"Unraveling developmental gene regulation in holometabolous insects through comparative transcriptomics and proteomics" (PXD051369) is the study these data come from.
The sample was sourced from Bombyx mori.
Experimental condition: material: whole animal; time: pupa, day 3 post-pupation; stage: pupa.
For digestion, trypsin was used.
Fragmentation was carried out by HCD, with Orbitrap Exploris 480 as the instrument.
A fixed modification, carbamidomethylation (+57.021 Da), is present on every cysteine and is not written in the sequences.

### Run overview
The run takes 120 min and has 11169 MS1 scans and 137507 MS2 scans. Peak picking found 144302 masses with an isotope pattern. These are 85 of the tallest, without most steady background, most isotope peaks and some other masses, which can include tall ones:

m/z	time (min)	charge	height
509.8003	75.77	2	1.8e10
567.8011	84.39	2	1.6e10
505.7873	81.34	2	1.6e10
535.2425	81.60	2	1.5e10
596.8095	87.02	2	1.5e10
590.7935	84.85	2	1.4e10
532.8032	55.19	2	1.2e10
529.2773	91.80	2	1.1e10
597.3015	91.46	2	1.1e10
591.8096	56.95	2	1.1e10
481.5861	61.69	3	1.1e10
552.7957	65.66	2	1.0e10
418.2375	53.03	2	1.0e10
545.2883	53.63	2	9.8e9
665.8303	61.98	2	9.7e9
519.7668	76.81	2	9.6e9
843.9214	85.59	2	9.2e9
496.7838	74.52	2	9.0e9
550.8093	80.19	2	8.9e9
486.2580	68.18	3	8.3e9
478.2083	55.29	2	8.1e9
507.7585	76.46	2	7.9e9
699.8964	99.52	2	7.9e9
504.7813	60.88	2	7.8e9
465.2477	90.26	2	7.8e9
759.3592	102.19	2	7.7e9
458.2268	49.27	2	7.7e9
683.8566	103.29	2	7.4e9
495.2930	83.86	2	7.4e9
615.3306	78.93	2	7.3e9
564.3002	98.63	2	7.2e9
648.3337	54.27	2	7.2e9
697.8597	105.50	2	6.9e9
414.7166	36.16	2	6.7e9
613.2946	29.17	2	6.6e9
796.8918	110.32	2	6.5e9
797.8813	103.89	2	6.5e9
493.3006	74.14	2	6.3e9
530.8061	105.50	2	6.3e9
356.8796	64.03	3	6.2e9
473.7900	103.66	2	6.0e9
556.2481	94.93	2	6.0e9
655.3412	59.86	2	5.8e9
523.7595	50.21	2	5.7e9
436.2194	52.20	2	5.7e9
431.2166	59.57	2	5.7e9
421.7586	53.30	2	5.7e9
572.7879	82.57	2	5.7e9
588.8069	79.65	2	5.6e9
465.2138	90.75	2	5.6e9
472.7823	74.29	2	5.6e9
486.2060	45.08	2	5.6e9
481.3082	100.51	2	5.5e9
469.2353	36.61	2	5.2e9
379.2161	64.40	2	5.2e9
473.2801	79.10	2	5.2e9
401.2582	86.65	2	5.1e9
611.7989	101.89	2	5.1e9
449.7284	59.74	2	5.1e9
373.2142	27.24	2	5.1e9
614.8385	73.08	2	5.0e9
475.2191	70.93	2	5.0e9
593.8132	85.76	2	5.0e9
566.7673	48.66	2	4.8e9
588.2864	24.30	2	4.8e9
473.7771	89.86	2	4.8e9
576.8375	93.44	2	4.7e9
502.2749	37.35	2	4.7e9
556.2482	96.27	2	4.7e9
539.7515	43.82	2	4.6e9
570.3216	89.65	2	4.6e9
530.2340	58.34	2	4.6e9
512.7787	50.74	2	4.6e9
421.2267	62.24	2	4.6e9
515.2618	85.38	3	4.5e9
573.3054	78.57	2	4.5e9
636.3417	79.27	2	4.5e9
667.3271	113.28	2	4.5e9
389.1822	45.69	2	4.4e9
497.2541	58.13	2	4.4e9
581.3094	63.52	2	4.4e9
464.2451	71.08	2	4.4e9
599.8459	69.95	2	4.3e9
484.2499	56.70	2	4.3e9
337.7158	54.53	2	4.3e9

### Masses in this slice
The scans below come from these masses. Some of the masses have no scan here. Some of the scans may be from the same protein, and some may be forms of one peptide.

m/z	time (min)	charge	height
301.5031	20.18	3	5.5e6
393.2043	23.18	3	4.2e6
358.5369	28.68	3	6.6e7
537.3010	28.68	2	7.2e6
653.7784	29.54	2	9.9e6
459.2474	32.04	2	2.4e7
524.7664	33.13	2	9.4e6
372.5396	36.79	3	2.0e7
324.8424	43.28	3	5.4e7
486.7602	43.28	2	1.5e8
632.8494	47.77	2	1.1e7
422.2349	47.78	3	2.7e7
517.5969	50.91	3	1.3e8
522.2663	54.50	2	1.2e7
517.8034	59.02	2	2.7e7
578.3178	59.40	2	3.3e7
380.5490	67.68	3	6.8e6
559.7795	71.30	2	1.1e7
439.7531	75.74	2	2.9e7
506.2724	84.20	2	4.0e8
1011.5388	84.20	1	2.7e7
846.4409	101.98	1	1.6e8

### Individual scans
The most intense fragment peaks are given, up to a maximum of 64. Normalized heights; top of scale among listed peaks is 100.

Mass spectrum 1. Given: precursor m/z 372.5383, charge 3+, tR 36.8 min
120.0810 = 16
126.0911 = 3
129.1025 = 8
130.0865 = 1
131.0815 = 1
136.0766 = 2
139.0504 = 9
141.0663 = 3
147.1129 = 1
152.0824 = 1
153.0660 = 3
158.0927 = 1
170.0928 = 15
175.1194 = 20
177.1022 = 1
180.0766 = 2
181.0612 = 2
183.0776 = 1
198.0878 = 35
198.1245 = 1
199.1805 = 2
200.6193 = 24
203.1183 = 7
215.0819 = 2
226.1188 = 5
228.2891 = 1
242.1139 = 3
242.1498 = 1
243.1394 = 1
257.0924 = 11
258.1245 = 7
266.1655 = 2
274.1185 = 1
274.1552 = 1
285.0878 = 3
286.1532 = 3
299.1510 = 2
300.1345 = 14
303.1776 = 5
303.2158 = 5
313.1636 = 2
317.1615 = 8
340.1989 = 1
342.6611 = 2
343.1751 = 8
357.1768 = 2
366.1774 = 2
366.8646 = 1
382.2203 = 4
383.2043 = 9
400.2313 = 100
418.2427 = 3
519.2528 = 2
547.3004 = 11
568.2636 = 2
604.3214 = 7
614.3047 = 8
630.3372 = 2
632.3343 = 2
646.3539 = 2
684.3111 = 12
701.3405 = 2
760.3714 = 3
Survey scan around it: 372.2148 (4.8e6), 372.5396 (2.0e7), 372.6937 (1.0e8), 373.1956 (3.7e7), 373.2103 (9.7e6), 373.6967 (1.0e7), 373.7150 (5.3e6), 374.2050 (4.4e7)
Peak identities: {"y1+": 175.1194, "y2+": 303.2158, "y3+": 418.2427, "y4++": 266.1655, "y5+": 646.3539, "b2+": 242.1498, "b3+": 357.1768, "y1-NH3+": 158.0927, "y3-H2O+": 400.2313, "y3-H2O++": 200.6193, "b5-NH3+": 568.2636, "precursor-NH3+++": 366.8646, "K(ac)-NH3 immonium": 126.0911}
Sequences that fit:
1) K[+42.0106]ADIDLDKR (unlikely, 25%)
2) [+42.0106]-KADIDLDKR (unlikely, 15%)
These differ only in where the modification sits.
Source protein: Small ribosomal subunit protein uS13 (692720, A0A8R2R8E3), if the peptide is right

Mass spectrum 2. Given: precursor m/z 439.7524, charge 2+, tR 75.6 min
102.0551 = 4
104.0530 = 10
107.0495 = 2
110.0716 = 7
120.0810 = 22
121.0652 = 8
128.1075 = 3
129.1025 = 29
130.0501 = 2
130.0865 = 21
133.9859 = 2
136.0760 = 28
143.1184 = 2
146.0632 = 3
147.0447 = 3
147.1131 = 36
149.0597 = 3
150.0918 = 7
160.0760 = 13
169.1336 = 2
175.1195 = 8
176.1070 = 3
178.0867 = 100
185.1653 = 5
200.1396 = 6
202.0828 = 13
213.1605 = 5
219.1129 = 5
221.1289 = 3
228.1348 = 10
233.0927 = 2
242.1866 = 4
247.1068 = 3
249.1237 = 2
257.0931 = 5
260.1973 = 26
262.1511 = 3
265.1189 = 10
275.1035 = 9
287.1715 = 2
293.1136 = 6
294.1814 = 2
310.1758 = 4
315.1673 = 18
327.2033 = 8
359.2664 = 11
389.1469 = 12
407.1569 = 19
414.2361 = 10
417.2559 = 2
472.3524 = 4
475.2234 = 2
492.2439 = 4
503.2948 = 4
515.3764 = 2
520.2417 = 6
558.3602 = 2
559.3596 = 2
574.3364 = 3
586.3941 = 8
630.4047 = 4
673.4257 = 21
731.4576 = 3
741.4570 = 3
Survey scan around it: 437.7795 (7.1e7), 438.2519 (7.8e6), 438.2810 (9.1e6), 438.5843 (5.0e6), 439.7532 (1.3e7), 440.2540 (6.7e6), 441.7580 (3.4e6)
Peak identities: {"y1+": 147.1131, "y2+": 260.1973, "y3+": 359.2664, "y4+": 472.3524, "y5+": 586.3941, "y6+": 673.4257, "b2+": 293.1136, "b3+": 407.1569, "b4+": 520.2417, "y1-H2O+": 129.1025, "y1-NH3+": 130.0865, "y2-H2O+": 242.1866, "b2-H2O+": 275.1035, "b3-H2O+": 389.1469, "a1+": 178.0867, "a2+": 265.1189, "a4+": 492.2439, "internal IV-CO": 185.1653, "internal NI-CO": 200.1396, "internal SN": 202.0828, "internal IV": 213.1605, "internal NI": 228.1348, "internal SNI": 315.1673, "internal NIV": 327.2033, "internal SNIV": 414.2361, "Y immonium": 136.0760}
Sequences that fit:
1) [+42.0106]-YSNIVLK (probable, 90%)
Source protein: Small ribosomal subunit protein uS13 (692720, A0A8R2R8E3)

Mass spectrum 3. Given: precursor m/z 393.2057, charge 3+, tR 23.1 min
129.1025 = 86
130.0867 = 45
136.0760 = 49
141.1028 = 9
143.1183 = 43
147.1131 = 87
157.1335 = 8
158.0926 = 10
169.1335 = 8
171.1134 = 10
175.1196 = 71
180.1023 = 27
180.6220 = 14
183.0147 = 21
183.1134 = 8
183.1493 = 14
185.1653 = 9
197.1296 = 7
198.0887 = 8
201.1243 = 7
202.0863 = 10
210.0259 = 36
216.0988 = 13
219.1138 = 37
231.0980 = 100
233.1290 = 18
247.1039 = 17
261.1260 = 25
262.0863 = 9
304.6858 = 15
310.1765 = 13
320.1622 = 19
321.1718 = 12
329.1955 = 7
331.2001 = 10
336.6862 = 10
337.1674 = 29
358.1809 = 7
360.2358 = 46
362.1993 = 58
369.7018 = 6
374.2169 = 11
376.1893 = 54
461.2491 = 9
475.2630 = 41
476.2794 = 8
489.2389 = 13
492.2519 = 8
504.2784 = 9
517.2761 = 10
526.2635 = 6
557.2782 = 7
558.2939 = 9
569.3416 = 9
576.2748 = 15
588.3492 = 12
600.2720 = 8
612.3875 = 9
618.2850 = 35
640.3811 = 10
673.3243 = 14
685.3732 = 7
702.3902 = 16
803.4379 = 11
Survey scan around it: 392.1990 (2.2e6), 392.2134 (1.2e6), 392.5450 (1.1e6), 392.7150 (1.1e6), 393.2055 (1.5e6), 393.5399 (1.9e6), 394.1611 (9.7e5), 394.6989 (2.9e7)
Peak identities: {"y1+": 175.1196, "y3+": 360.2358, "y3++": 180.6220, "y4+": 475.2630, "y5+": 588.3492, "y6+": 702.3902, "y7+": 803.4379, "b2+": 261.1260, "y1-NH3+": 158.0926, "b2-CH4SO+": 197.1296, "b5-CH4SO+": 526.2635, "a2+": 233.1290}
Sequences that fit:
1) IM[+15.9949]NTNIDGKR (confident, 99%)
Source protein: Small ribosomal subunit protein uS13 (692720, A0A8R2R8E3)

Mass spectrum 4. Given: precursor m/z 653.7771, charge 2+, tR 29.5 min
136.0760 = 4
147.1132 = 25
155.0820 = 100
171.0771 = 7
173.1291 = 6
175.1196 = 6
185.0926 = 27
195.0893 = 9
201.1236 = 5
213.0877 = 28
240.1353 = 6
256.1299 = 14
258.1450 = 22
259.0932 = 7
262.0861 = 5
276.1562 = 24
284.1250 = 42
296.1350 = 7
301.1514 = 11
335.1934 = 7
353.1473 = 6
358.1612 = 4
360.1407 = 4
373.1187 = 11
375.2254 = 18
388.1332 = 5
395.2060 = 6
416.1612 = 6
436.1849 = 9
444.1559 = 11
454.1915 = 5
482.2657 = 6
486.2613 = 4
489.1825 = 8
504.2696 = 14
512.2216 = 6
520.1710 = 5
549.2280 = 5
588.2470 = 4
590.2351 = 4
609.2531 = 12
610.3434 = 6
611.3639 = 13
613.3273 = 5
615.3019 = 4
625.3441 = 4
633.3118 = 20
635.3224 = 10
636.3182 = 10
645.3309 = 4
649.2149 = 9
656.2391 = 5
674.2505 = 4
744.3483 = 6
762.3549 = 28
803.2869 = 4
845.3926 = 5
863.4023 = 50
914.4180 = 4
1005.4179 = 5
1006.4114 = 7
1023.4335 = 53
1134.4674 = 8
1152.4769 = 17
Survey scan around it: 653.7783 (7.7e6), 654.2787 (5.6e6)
Peak identities: {"y1+": 147.1132, "y2+": 276.1562, "y3+": 375.2254, "y4+": 504.2696, "y5+": 633.3118, "y6+": 762.3549, "y7+": 863.4023, "y8+": 1023.4335, "y8++": 512.2216, "y9+": 1152.4769, "b2+": 155.0820, "b3+": 284.1250, "b4+": 444.1559, "b6+": 674.2505, "b7+": 803.2869, "y2-H2O+": 258.1450, "y4-H2O+": 486.2613, "y5-H2O+": 615.3019, "y6-H2O+": 744.3483, "y7-H2O+": 845.3926, "y8-H2O+": 1005.4179, "y8-NH3+": 1006.4114, "y9-H2O+": 1134.4674, "b6-H2O+": 656.2391, "a3+": 256.1299, "a4+": 416.1612, "internal EE": 259.0932, "internal CT": 262.0861, "internal EEV": 358.1612, "internal TEE": 360.1407, "internal EEE": 388.1332, "internal TEEE": 489.1825, "internal ECTE": 520.1710}
Sequences that fit:
1) [+26.0157]-AGECTEEEVEK (probable, 90%)
Source protein: Small ribosomal subunit protein uS13 (692720, A0A8R2R8E3)

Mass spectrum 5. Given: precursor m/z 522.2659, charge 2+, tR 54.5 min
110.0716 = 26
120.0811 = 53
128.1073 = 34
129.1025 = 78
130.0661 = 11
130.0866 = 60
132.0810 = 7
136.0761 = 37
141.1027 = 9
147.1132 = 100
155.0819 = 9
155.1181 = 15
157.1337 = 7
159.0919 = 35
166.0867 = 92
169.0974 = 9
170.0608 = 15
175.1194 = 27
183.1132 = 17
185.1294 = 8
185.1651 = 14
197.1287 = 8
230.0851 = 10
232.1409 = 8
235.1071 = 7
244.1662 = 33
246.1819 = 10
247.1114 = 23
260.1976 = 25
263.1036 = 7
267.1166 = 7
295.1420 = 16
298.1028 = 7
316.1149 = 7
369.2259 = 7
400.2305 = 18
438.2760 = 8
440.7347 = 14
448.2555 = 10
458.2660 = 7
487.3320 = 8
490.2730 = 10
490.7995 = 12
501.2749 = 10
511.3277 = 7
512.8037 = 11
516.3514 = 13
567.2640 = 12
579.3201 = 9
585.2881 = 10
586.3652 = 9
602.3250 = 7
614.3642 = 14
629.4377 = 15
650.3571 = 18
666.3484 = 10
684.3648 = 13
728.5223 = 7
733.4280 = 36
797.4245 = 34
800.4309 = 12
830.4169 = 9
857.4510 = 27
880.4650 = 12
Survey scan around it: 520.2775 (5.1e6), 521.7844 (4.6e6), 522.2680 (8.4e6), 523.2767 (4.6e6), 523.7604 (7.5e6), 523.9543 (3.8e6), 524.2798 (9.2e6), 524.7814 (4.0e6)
Peak identities: {"y1+": 147.1132, "y2+": 260.1976, "y5+": 579.3201, "y6+": 650.3571, "y7+": 797.4245, "b2+": 247.1114, "y1-H2O+": 129.1025, "y1-NH3+": 130.0866, "y7-CH4SO+": 733.4280, "y8-CH4SO+": 880.4650, "b2-CH4SO+": 183.1132, "F immonium": 120.0811}
Sequences that fit:
1) VM[+15.9949]FAM[+15.9949]TAIK (confident, 99%)
Source protein: Small ribosomal subunit protein uS13 (692720, A0A8R2R8E3)

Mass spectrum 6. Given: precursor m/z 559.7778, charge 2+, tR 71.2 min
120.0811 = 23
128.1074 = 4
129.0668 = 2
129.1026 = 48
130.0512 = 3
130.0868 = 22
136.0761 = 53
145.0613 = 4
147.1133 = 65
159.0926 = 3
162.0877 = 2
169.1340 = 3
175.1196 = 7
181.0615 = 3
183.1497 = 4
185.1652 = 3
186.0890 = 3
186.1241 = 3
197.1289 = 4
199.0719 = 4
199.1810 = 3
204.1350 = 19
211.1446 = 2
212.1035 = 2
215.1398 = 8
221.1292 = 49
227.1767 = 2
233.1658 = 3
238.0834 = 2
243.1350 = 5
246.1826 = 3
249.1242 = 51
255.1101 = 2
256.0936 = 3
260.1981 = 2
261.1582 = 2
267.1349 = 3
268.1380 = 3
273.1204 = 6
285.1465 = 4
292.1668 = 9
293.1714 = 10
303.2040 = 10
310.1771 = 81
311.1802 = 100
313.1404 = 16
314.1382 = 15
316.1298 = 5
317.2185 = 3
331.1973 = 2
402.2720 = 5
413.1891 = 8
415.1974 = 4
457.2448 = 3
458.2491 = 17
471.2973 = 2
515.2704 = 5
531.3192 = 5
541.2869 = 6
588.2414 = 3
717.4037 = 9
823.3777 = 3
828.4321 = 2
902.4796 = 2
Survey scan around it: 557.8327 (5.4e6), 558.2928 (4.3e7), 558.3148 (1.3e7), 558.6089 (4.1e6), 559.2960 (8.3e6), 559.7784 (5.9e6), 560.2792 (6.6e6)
Peak identities: {"y1+": 147.1133, "y2+": 204.1350, "y3+": 303.2040, "y4+": 402.2720, "y5+": 531.3192, "y6+": 717.4037, "y8+": 902.4796, "b1+": 130.0512, "b5+": 588.2414, "y1-H2O+": 129.1026, "y1-NH3+": 130.0868, "y2-H2O+": 186.1241, "y7-NH3+": 828.4321, "b2-H2O+": 199.0719, "b3-H2O+": 256.0936, "internal SGQ-H2O": 255.1101, "internal SGQ": 273.1204, "internal WEV": 415.1974, "W immonium": 159.0926}
Sequences that fit:
1) [+42.0106]-SSGQWEVVGK (confident, 99%)
Source protein: Transmembrane protein 214 (A0A8R1WLS5)

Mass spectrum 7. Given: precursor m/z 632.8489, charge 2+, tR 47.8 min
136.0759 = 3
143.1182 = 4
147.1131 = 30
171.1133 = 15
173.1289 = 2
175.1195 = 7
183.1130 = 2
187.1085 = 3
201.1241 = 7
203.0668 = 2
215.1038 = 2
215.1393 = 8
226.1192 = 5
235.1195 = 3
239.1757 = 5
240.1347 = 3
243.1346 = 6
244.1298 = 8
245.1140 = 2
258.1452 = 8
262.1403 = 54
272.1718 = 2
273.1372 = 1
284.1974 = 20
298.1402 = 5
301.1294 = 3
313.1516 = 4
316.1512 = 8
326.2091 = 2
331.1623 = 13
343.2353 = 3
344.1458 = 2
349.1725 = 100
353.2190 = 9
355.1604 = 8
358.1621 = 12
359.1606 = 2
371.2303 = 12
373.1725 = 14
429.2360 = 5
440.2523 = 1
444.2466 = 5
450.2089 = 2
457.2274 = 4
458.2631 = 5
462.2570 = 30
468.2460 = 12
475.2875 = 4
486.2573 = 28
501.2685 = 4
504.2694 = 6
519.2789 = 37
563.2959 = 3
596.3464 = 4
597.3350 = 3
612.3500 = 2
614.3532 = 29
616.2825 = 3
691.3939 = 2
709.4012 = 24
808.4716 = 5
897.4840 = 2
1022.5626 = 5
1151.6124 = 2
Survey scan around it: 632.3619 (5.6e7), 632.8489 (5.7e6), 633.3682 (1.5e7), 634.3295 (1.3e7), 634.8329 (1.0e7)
Peak identities: {"y1+": 147.1131, "y4+": 475.2875, "y5+": 612.3500, "y6+": 709.4012, "y7+": 808.4716, "y9+": 1022.5626, "y10+": 1151.6124, "b2+": 243.1346, "b3+": 358.1621, "b4+": 457.2274, "y3-NH3+": 371.2303, "y4-NH3+": 458.2631, "y6-H2O+": 691.3939, "a2+": 215.1393, "a4+": 429.2360}
Sequences that fit:
1) LEDVVPHSQIK (confident, 99%)
Source protein: Transmembrane protein 214 (A0A8R1WLS5)

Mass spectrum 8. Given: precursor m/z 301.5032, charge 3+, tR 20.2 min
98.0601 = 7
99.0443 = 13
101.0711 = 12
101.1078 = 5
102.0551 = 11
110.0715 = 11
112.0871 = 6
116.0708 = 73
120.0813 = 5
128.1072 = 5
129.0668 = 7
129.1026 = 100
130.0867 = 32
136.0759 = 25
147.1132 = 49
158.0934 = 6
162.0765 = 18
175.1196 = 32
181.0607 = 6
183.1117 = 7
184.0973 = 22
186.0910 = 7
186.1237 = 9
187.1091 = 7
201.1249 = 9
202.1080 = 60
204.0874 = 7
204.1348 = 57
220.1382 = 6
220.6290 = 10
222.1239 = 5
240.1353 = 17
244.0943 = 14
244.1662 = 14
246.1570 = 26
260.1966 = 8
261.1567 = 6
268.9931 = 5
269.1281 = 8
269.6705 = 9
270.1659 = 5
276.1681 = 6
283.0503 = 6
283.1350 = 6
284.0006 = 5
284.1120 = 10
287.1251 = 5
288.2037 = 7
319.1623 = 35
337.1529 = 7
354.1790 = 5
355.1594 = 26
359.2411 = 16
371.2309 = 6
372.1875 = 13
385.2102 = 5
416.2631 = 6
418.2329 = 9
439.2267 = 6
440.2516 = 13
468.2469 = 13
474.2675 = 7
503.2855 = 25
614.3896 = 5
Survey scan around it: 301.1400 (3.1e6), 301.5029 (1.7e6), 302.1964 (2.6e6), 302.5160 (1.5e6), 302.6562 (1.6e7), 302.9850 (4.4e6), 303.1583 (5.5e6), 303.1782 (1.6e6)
Peak identities: {"y1+": 147.1132, "y2+": 204.1348, "y3+": 319.1623, "y4+": 418.2329, "b3+": 372.1875, "y1-H2O+": 129.1026, "y1-NH3+": 130.0867, "y2-H2O+": 186.1237, "y2-NH3+": 187.1091, "b2-NH3+": 240.1353, "b3-H2O+": 354.1790, "b3-NH3+": 355.1594, "b4-NH3+": 468.2469, "a1+": 101.0711, "internal IVDG": 385.2102, "K immonium": 101.1078}
Sequences that fit:
1) QKDIVDGK (confident, 99%)
Source protein: Small ribosomal subunit protein uS13 (692720, A0A8R2R8E3)

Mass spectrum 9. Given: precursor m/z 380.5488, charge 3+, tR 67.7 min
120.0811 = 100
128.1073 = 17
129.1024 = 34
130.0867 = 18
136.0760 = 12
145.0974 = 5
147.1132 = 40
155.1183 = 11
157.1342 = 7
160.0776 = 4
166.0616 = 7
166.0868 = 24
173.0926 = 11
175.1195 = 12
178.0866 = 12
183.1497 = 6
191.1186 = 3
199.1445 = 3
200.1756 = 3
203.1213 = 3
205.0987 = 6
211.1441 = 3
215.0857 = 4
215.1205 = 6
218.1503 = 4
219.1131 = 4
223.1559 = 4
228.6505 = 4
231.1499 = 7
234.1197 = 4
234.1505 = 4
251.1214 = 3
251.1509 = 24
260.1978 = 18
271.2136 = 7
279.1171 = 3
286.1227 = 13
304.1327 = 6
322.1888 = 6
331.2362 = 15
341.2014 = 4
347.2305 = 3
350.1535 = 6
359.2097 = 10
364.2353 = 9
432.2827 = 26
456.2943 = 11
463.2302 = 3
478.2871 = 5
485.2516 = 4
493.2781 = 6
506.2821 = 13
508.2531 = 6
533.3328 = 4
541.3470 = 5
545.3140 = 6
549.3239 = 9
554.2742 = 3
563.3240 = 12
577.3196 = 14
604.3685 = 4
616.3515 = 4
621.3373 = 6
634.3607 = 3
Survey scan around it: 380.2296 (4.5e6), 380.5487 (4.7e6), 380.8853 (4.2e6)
Peak identities: {"y1+": 147.1132, "y2+": 260.1978, "y3+": 331.2362, "y4+": 432.2827, "y5+": 563.3240, "y6+": 634.3607, "b3+": 359.2097, "b4+": 506.2821, "b5+": 577.3196, "y1-H2O+": 129.1024, "y1-NH3+": 130.0867, "y5-H2O+": 545.3140, "y6-H2O+": 616.3515, "b2-NH3+": 211.1441, "b3-H2O+": 341.2014, "a2+": 200.1756, "a4+": 478.2871, "a5+": 549.3239, "internal TA-CO": 145.0974, "internal TA": 173.0926, "internal FA-CO": 191.1186, "internal FA": 219.1131, "internal MF-CO": 251.1214, "internal MF": 279.1171, "internal AMT-H2O": 286.1227, "internal AMT": 304.1327, "internal MFA": 350.1535, "F immonium": 120.0811}
Sequences that fit:
1) KVMFAMTAIK (confident, 99%)
Source protein: Small ribosomal subunit protein uS13 (692720, A0A8R2R8E3)

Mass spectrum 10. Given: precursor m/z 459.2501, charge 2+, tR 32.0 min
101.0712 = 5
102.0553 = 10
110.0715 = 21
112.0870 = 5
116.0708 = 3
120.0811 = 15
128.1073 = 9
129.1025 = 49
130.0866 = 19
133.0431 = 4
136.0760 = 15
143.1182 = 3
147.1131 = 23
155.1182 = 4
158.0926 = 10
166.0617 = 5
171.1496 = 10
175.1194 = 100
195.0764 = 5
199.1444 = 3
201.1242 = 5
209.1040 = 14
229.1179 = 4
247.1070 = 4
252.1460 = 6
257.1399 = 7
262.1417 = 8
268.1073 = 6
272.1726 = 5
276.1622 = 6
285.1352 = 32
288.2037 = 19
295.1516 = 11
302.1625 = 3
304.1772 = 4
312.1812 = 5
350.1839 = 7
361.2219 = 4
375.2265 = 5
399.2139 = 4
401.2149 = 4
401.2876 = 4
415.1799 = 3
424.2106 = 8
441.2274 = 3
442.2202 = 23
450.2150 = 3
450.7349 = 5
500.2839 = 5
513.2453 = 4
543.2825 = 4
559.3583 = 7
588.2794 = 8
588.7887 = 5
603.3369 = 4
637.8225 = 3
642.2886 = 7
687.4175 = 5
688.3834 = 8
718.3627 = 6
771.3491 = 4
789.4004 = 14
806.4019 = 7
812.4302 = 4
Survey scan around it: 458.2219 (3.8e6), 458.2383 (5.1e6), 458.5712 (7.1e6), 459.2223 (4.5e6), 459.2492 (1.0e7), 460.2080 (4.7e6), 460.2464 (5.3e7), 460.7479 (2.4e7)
Peak identities: {"y1+": 147.1131, "y2+": 262.1417, "y3+": 375.2265, "y5+": 603.3369, "y6+": 718.3627, "y7+": 789.4004, "b5+": 543.2825, "y1-H2O+": 129.1025, "y1-NH3+": 130.0866, "precursor-NH3++": 450.7349}
Sequences that fit:
1) KADIDLDK (probable, 90%)
Source protein: Small ribosomal subunit protein uS13 (692720, A0A8R2R8E3)

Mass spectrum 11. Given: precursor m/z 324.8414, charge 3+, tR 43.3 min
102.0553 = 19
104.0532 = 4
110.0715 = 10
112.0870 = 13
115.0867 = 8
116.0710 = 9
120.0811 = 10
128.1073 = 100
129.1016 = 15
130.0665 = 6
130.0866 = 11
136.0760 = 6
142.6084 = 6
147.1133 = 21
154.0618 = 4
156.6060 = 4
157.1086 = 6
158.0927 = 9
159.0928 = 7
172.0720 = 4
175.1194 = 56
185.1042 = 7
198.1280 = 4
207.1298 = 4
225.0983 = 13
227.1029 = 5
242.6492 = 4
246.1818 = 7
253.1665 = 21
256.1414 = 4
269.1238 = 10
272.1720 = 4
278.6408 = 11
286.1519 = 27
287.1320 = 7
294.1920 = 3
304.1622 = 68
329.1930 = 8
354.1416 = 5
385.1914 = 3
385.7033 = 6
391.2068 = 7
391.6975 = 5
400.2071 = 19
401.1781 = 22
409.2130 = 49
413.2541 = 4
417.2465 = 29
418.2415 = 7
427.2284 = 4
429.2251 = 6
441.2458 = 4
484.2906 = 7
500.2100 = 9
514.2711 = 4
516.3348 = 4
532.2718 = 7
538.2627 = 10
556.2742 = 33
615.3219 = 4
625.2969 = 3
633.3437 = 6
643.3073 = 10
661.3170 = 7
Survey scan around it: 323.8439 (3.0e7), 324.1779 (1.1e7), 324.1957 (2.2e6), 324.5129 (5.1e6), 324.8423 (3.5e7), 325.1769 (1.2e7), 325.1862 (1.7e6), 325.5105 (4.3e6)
Peak identities: {"y1+": 175.1194, "y2+": 304.1622, "y3+": 417.2465, "y4+": 532.2718, "y5+": 661.3170, "y6++": 409.2130, "b2++": 156.6060, "b3+": 441.2458, "b4+": 556.2742, "b4++": 278.6408, "y1-H2O+": 157.1086, "y1-NH3+": 158.0927, "y2-H2O+": 286.1519, "y2-NH3+": 287.1320, "y5-H2O+": 643.3073, "y6-H2O++": 400.2071, "b2-H2O+": 294.1920, "b4-H2O+": 538.2627, "a1+": 128.1073, "a3+": 413.2541, "internal RED": 401.1781, "E immonium": 102.0553, "R-NH3 immonium": 112.0870}
Sequences that fit:
1) [+42.0106]-LREDLER (probable, 90%)
Source protein: Small ribosomal subunit protein uS13 (692720, A0A8R2R8E3)

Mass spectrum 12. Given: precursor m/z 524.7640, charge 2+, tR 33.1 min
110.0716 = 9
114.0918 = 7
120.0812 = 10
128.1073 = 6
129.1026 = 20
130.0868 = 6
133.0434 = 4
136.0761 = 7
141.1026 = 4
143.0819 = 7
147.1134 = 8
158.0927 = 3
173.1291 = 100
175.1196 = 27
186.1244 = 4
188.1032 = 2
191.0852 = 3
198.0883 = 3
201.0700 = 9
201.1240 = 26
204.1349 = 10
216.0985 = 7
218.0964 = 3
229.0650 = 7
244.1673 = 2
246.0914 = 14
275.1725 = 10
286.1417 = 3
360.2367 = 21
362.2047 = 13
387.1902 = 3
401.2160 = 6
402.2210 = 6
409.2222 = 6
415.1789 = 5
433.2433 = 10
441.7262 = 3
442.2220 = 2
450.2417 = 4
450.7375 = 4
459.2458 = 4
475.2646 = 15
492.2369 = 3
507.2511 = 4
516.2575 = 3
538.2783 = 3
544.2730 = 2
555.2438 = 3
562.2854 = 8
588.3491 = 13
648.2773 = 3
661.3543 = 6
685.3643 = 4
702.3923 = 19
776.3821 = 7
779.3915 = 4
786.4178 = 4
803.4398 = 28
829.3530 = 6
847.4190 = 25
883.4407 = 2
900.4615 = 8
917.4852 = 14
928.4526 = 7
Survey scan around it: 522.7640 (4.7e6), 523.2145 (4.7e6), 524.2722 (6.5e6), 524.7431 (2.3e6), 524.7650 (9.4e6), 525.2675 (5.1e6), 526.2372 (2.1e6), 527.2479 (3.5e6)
Against scan 3, this peptide measures about 129.08 Da lighter. The peaks in common include that scan's y1+, y3+, y4+, y5+, y6+ and y7+.
Peak identities: {"y1+": 175.1196, "y3+": 360.2367, "y4+": 475.2646, "y5+": 588.3491, "y6+": 702.3923, "y7+": 803.4398, "y7++": 402.2210, "y8+": 917.4852, "y8++": 459.2458, "b2+": 246.0914, "y1-NH3+": 158.0927, "y6-NH3+": 685.3643, "y7-NH3+": 786.4178, "y8-NH3+": 900.4615, "y8-H2O++": 450.2417, "b2-NH3+": 229.0650, "a2+": 218.0964, "precursor-NH3++": 516.2575, "internal IDG": 286.1417}
Sequences that fit:
1) MNTNIDGKR (confident, 99%)
Source protein: Small ribosomal subunit protein uS13 (692720, A0A8R2R8E3)

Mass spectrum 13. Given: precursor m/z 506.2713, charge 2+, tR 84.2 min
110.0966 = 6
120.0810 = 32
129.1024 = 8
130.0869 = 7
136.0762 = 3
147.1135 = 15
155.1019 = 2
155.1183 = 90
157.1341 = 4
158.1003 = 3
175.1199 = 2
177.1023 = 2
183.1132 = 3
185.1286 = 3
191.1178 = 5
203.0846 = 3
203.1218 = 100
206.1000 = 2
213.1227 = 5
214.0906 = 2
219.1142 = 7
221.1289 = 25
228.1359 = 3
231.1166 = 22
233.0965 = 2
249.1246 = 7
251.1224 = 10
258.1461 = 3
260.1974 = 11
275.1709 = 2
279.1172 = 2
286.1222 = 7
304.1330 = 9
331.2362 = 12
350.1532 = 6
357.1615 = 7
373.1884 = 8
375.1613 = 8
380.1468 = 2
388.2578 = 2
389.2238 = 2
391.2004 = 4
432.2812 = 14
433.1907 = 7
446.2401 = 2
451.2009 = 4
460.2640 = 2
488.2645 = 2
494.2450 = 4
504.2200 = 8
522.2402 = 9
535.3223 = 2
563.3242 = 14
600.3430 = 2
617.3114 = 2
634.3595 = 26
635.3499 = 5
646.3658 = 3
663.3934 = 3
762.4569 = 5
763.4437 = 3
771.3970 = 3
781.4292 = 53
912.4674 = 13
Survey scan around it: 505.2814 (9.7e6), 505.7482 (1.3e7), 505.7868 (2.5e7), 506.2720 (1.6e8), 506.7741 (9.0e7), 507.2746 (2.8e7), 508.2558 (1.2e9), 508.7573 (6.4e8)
Against scan 9, the neutral mass is about 128.10 Da lighter. The peaks in common include scan 9's y1+, y2+, y3+, y4+, y5+ and y6+. Moved by the same mass: scan 9's b3+ to 231.1166 (b2+ here).
Peak identities: {"y1+": 147.1135, "y2+": 260.1974, "y3+": 331.2362, "y4+": 432.2812, "y5+": 563.3242, "y6+": 634.3595, "y7+": 781.4292, "y8+": 912.4674, "b2+": 231.1166, "y1-H2O+": 129.1024, "y1-NH3+": 130.0869, "a2+": 203.1218, "internal AI-CO": 157.1341, "internal AI": 185.1286, "internal FA-CO": 191.1178, "internal AM": 203.0846, "internal FA": 219.1142, "internal MT": 233.0965, "internal MF-CO": 251.1224, "internal MF": 279.1172, "internal AMT-H2O": 286.1222, "internal AMT": 304.1330, "internal MFA": 350.1532, "internal FAMT": 451.2009, "F immonium": 120.0810}
Sequences that fit:
1) VMFAMTAIK (confident, 99%)
Source protein: Small ribosomal subunit protein uS13 (692720, A0A8R2R8E3)

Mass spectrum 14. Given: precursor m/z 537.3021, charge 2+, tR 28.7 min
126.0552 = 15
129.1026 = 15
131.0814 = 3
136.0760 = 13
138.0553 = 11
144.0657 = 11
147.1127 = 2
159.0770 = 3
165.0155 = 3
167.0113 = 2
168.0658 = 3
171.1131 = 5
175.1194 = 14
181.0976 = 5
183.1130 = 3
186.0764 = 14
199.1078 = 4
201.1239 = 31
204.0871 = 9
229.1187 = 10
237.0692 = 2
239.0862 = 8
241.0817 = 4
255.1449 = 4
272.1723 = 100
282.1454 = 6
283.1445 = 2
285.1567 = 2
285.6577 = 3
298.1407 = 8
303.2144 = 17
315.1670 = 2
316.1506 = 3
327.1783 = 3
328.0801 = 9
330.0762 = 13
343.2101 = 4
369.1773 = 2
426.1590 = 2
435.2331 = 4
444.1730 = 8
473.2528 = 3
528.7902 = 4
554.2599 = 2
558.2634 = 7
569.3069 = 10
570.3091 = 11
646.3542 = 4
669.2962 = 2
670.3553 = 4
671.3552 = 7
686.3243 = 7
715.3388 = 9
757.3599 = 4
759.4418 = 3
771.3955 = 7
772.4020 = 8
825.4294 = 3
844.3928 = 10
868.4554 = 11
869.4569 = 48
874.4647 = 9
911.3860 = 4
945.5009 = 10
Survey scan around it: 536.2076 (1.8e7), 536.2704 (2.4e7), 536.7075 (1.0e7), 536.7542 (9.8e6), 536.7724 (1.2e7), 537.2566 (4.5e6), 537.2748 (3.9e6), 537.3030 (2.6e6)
Relative to scan 10, the neutral mass is about 156.10 Da heavier. Moved by the same mass: scan 10's y1+ to 303.2144 (y2+ here), y5+ to 759.4418 (y6+ here), y6+ to 874.4647 (y7+ here), y7+ to 945.5009 (y8+ here).
Peak identities: {"y1+": 175.1194, "y2+": 303.2144, "y5+": 646.3542, "y6+": 759.4418, "y7+": 874.4647, "y8+": 945.5009, "y8++": 473.2528, "b3+": 315.1670, "b7+": 771.3955, "b2-NH3+": 183.1130, "b3-NH3+": 298.1407, "precursor-NH3++": 528.7902}
Sequences that fit:
1) KADIDLDKR (probable, 90%)
Source protein: Small ribosomal subunit protein uS13 (692720, A0A8R2R8E3)
Apparently also in the isolation window: DLSAQGNDPR (2+, m/z 536.76): b2+ 229.1187, y2+ 272.1723, b3+ 316.1506, y5+ 558.2634, y6+ 686.3243, y7+ 757.3599, y8+ 844.3928

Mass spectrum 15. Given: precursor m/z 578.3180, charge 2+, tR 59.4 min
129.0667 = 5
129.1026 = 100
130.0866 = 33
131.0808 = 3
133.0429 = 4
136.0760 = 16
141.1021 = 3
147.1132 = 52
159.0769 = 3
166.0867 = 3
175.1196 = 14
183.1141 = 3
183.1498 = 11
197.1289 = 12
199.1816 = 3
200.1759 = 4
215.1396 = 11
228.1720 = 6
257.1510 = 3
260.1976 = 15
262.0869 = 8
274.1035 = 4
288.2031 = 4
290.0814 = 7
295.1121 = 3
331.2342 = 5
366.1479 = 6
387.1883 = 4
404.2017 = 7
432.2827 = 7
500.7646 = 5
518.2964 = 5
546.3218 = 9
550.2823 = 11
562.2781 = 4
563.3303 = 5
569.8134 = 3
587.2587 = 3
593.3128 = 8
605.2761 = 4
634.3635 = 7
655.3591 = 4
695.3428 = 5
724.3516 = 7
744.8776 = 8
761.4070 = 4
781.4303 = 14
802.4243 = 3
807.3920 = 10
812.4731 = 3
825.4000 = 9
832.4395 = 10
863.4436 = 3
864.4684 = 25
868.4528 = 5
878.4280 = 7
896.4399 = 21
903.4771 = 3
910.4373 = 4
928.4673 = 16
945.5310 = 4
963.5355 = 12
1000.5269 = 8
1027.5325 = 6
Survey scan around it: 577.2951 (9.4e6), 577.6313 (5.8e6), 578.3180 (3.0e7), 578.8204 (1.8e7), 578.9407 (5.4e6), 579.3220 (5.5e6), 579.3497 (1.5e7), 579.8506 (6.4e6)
Against scan 9, the neutral mass is about 16.00 Da heavier. Shared peaks include that scan's y1+, y2+, y3+, y4+, y5+ and y6+. Moved by the same mass: scan 9's b5+ to 593.3128.
Peak identities: {"y1+": 147.1132, "y2+": 260.1976, "y3+": 331.2342, "y4+": 432.2827, "y5+": 563.3303, "y6+": 634.3635, "y7+": 781.4303, "y8+": 928.4673, "y9+": 1027.5325, "b2+": 228.1720, "b5+": 593.3128, "b6+": 724.3516, "b7+": 825.4000, "b8+": 896.4399, "y1-H2O+": 129.1026, "y1-NH3+": 130.0866, "y8-CH4SO+": 864.4684, "y9-CH4SO+": 963.5355, "b7-CH4SO+": 761.4070, "b7-H2O+": 807.3920, "b7-H2O++": 404.2017, "b8-CH4SO+": 832.4395, "b8-H2O+": 878.4280, "b9-CH4SO+": 945.5310, "a2+": 200.1759, "precursor-CH4SO++": 546.3218, "internal M[+15.9949]FA": 366.1479}
Sequences that fit:
1) KVM[+15.9949]FAMTAIK (confident, 99%)
Source protein: Small ribosomal subunit protein uS13 (692720, A0A8R2R8E3)

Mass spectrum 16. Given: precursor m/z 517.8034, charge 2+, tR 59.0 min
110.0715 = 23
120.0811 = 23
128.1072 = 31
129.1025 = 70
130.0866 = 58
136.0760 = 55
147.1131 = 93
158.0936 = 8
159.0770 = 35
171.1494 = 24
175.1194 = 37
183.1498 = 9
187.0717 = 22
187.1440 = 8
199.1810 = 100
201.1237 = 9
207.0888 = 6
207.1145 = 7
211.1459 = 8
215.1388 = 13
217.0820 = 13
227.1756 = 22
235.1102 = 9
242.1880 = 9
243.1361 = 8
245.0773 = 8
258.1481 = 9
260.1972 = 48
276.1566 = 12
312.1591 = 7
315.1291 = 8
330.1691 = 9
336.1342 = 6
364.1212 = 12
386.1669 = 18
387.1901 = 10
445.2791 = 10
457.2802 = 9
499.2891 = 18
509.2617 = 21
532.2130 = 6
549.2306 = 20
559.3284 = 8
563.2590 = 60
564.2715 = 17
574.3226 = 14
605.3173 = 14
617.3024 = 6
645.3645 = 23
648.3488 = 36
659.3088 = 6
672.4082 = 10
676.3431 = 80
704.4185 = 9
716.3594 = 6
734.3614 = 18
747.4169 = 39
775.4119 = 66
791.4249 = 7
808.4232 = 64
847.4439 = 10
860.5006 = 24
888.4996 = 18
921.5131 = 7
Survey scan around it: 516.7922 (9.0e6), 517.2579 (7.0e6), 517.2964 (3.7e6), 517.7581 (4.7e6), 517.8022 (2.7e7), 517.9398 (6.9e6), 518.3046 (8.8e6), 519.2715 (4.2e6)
Compared with scan 2, this peptide measures about 156.10 Da heavier. Recurring here: scan 2's y1+ and y2+. Shifted by that mass: scan 2's b3+ to 563.2590 (b4+ here), b4+ to 676.3431 (b5+ here).
Peak identities: {"y1+": 147.1131, "y2+": 260.1972, "b4+": 563.2590, "b5+": 676.3431, "b6+": 775.4119, "b7+": 888.4996, "y1-H2O+": 129.1025, "y1-NH3+": 130.0866, "y2-H2O+": 242.1880, "a5+": 648.3488, "a6+": 747.4169, "a7+": 860.5006, "Y immonium": 136.0760}
Sequences that fit:
1) [+42.0106]-RYSNIVLK (likely, 65%)
Source protein: Small ribosomal subunit protein uS13 (692720, A0A8R2R8E3), if the peptide is right

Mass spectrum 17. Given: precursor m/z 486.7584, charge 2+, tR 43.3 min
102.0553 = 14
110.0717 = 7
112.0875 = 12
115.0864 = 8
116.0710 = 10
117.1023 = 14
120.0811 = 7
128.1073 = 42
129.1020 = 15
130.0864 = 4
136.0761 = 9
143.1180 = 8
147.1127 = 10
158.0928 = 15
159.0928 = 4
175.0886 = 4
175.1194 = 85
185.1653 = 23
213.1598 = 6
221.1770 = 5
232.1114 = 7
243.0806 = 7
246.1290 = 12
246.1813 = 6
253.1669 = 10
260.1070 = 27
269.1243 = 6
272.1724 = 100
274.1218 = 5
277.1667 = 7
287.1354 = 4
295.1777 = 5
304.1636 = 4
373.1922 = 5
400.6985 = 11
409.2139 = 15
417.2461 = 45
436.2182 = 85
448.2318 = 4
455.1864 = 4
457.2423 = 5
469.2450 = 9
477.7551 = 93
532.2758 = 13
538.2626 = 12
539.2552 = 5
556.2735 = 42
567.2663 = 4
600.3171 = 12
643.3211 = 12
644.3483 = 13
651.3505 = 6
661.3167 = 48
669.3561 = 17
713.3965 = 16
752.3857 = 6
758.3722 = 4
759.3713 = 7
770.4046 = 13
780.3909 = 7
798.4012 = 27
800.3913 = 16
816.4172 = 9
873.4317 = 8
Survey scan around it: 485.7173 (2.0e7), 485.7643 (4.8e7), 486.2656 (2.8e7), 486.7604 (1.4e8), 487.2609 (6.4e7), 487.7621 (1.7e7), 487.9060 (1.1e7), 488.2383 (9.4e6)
Same neutral mass as scan 11, at another charge and at about the same time. Recurring here: that scan's b4+, y1+, y2+, y3+, y4+, y5+ and y6++.
Peak identities: {"y1+": 175.1194, "y2+": 304.1636, "y3+": 417.2461, "y4+": 532.2758, "y5+": 661.3167, "y6++": 409.2139, "b4+": 556.2735, "b5+": 669.3561, "b6+": 798.4012, "y1-NH3+": 158.0928, "y2-NH3+": 287.1354, "y6-NH3+": 800.3913, "y6-NH3++": 400.6985, "b2-NH3+": 295.1777, "b4-H2O+": 538.2626, "b5-H2O+": 651.3505, "b6-H2O+": 780.3909, "a1+": 128.1073, "a6+": 770.4046, "precursor-H2O++": 477.7551, "E immonium": 102.0553, "R-NH3 immonium": 112.0875}
Sequences that fit:
1) [+42.0106]-LREDLER (probable, 90%)
Source protein: Small ribosomal subunit protein uS13 (692720, A0A8R2R8E3)

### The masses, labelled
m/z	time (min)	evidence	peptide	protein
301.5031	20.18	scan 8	QKDIVDGK	Small ribosomal subunit protein uS13 (A0A8R2R8E3)
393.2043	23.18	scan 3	IM[+15.9949]NTNIDGKR	Small ribosomal subunit protein uS13 (A0A8R2R8E3)
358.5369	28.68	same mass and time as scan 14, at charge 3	KADIDLDKR	Small ribosomal subunit protein uS13 (A0A8R2R8E3)
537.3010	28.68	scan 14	KADIDLDKR	Small ribosomal subunit protein uS13 (A0A8R2R8E3)
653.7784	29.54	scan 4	[+26.0157]-AGECTEEEVEK	Small ribosomal subunit protein uS13 (A0A8R2R8E3)
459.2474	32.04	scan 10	KADIDLDK	Small ribosomal subunit protein uS13 (A0A8R2R8E3)
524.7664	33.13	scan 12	MNTNIDGKR	Small ribosomal subunit protein uS13 (A0A8R2R8E3)
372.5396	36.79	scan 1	K[+42.0106]ADIDLDKR (only a guess)	Small ribosomal subunit protein uS13 (A0A8R2R8E3), if the peptide is right
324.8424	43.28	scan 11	[+42.0106]-LREDLER	Small ribosomal subunit protein uS13 (A0A8R2R8E3)
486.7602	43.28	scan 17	[+42.0106]-LREDLER	Small ribosomal subunit protein uS13 (A0A8R2R8E3)
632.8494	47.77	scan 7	LEDVVPHSQIK	Transmembrane protein 214 (A0A8R1WLS5)
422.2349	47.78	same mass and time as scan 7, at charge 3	LEDVVPHSQIK	Transmembrane protein 214 (A0A8R1WLS5)
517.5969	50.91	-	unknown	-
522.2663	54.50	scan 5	VM[+15.9949]FAM[+15.9949]TAIK	Small ribosomal subunit protein uS13 (A0A8R2R8E3)
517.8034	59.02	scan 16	[+42.0106]-RYSNIVLK (uncertain)	Small ribosomal subunit protein uS13 (A0A8R2R8E3), if the peptide is right
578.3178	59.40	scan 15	KVM[+15.9949]FAMTAIK	Small ribosomal subunit protein uS13 (A0A8R2R8E3)
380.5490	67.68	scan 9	KVMFAMTAIK	Small ribosomal subunit protein uS13 (A0A8R2R8E3)
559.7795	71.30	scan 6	[+42.0106]-SSGQWEVVGK	Transmembrane protein 214 (A0A8R1WLS5)
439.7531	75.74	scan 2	[+42.0106]-YSNIVLK	Small ribosomal subunit protein uS13 (A0A8R2R8E3)
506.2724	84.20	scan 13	VMFAMTAIK	Small ribosomal subunit protein uS13 (A0A8R2R8E3)
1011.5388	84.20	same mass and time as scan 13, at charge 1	VMFAMTAIK	Small ribosomal subunit protein uS13 (A0A8R2R8E3)
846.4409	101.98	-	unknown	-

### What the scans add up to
- Scans 2, 3, 4, 5, 8, 9, 10, 11, 12, 13, 14, 15 and 17: 10 peptides of Small ribosomal subunit protein uS13 (692720, A0A8R2R8E3). These scans cover residues 17-36, 42-68, 89-96 and 109-115 of its 154 residues. Scans 1 and 16 may belong here too.
- Scans 6 and 7: 2 peptides of Transmembrane protein 214 (A0A8R1WLS5). These scans cover residues 2-11 and 36-46 of its 663 residues.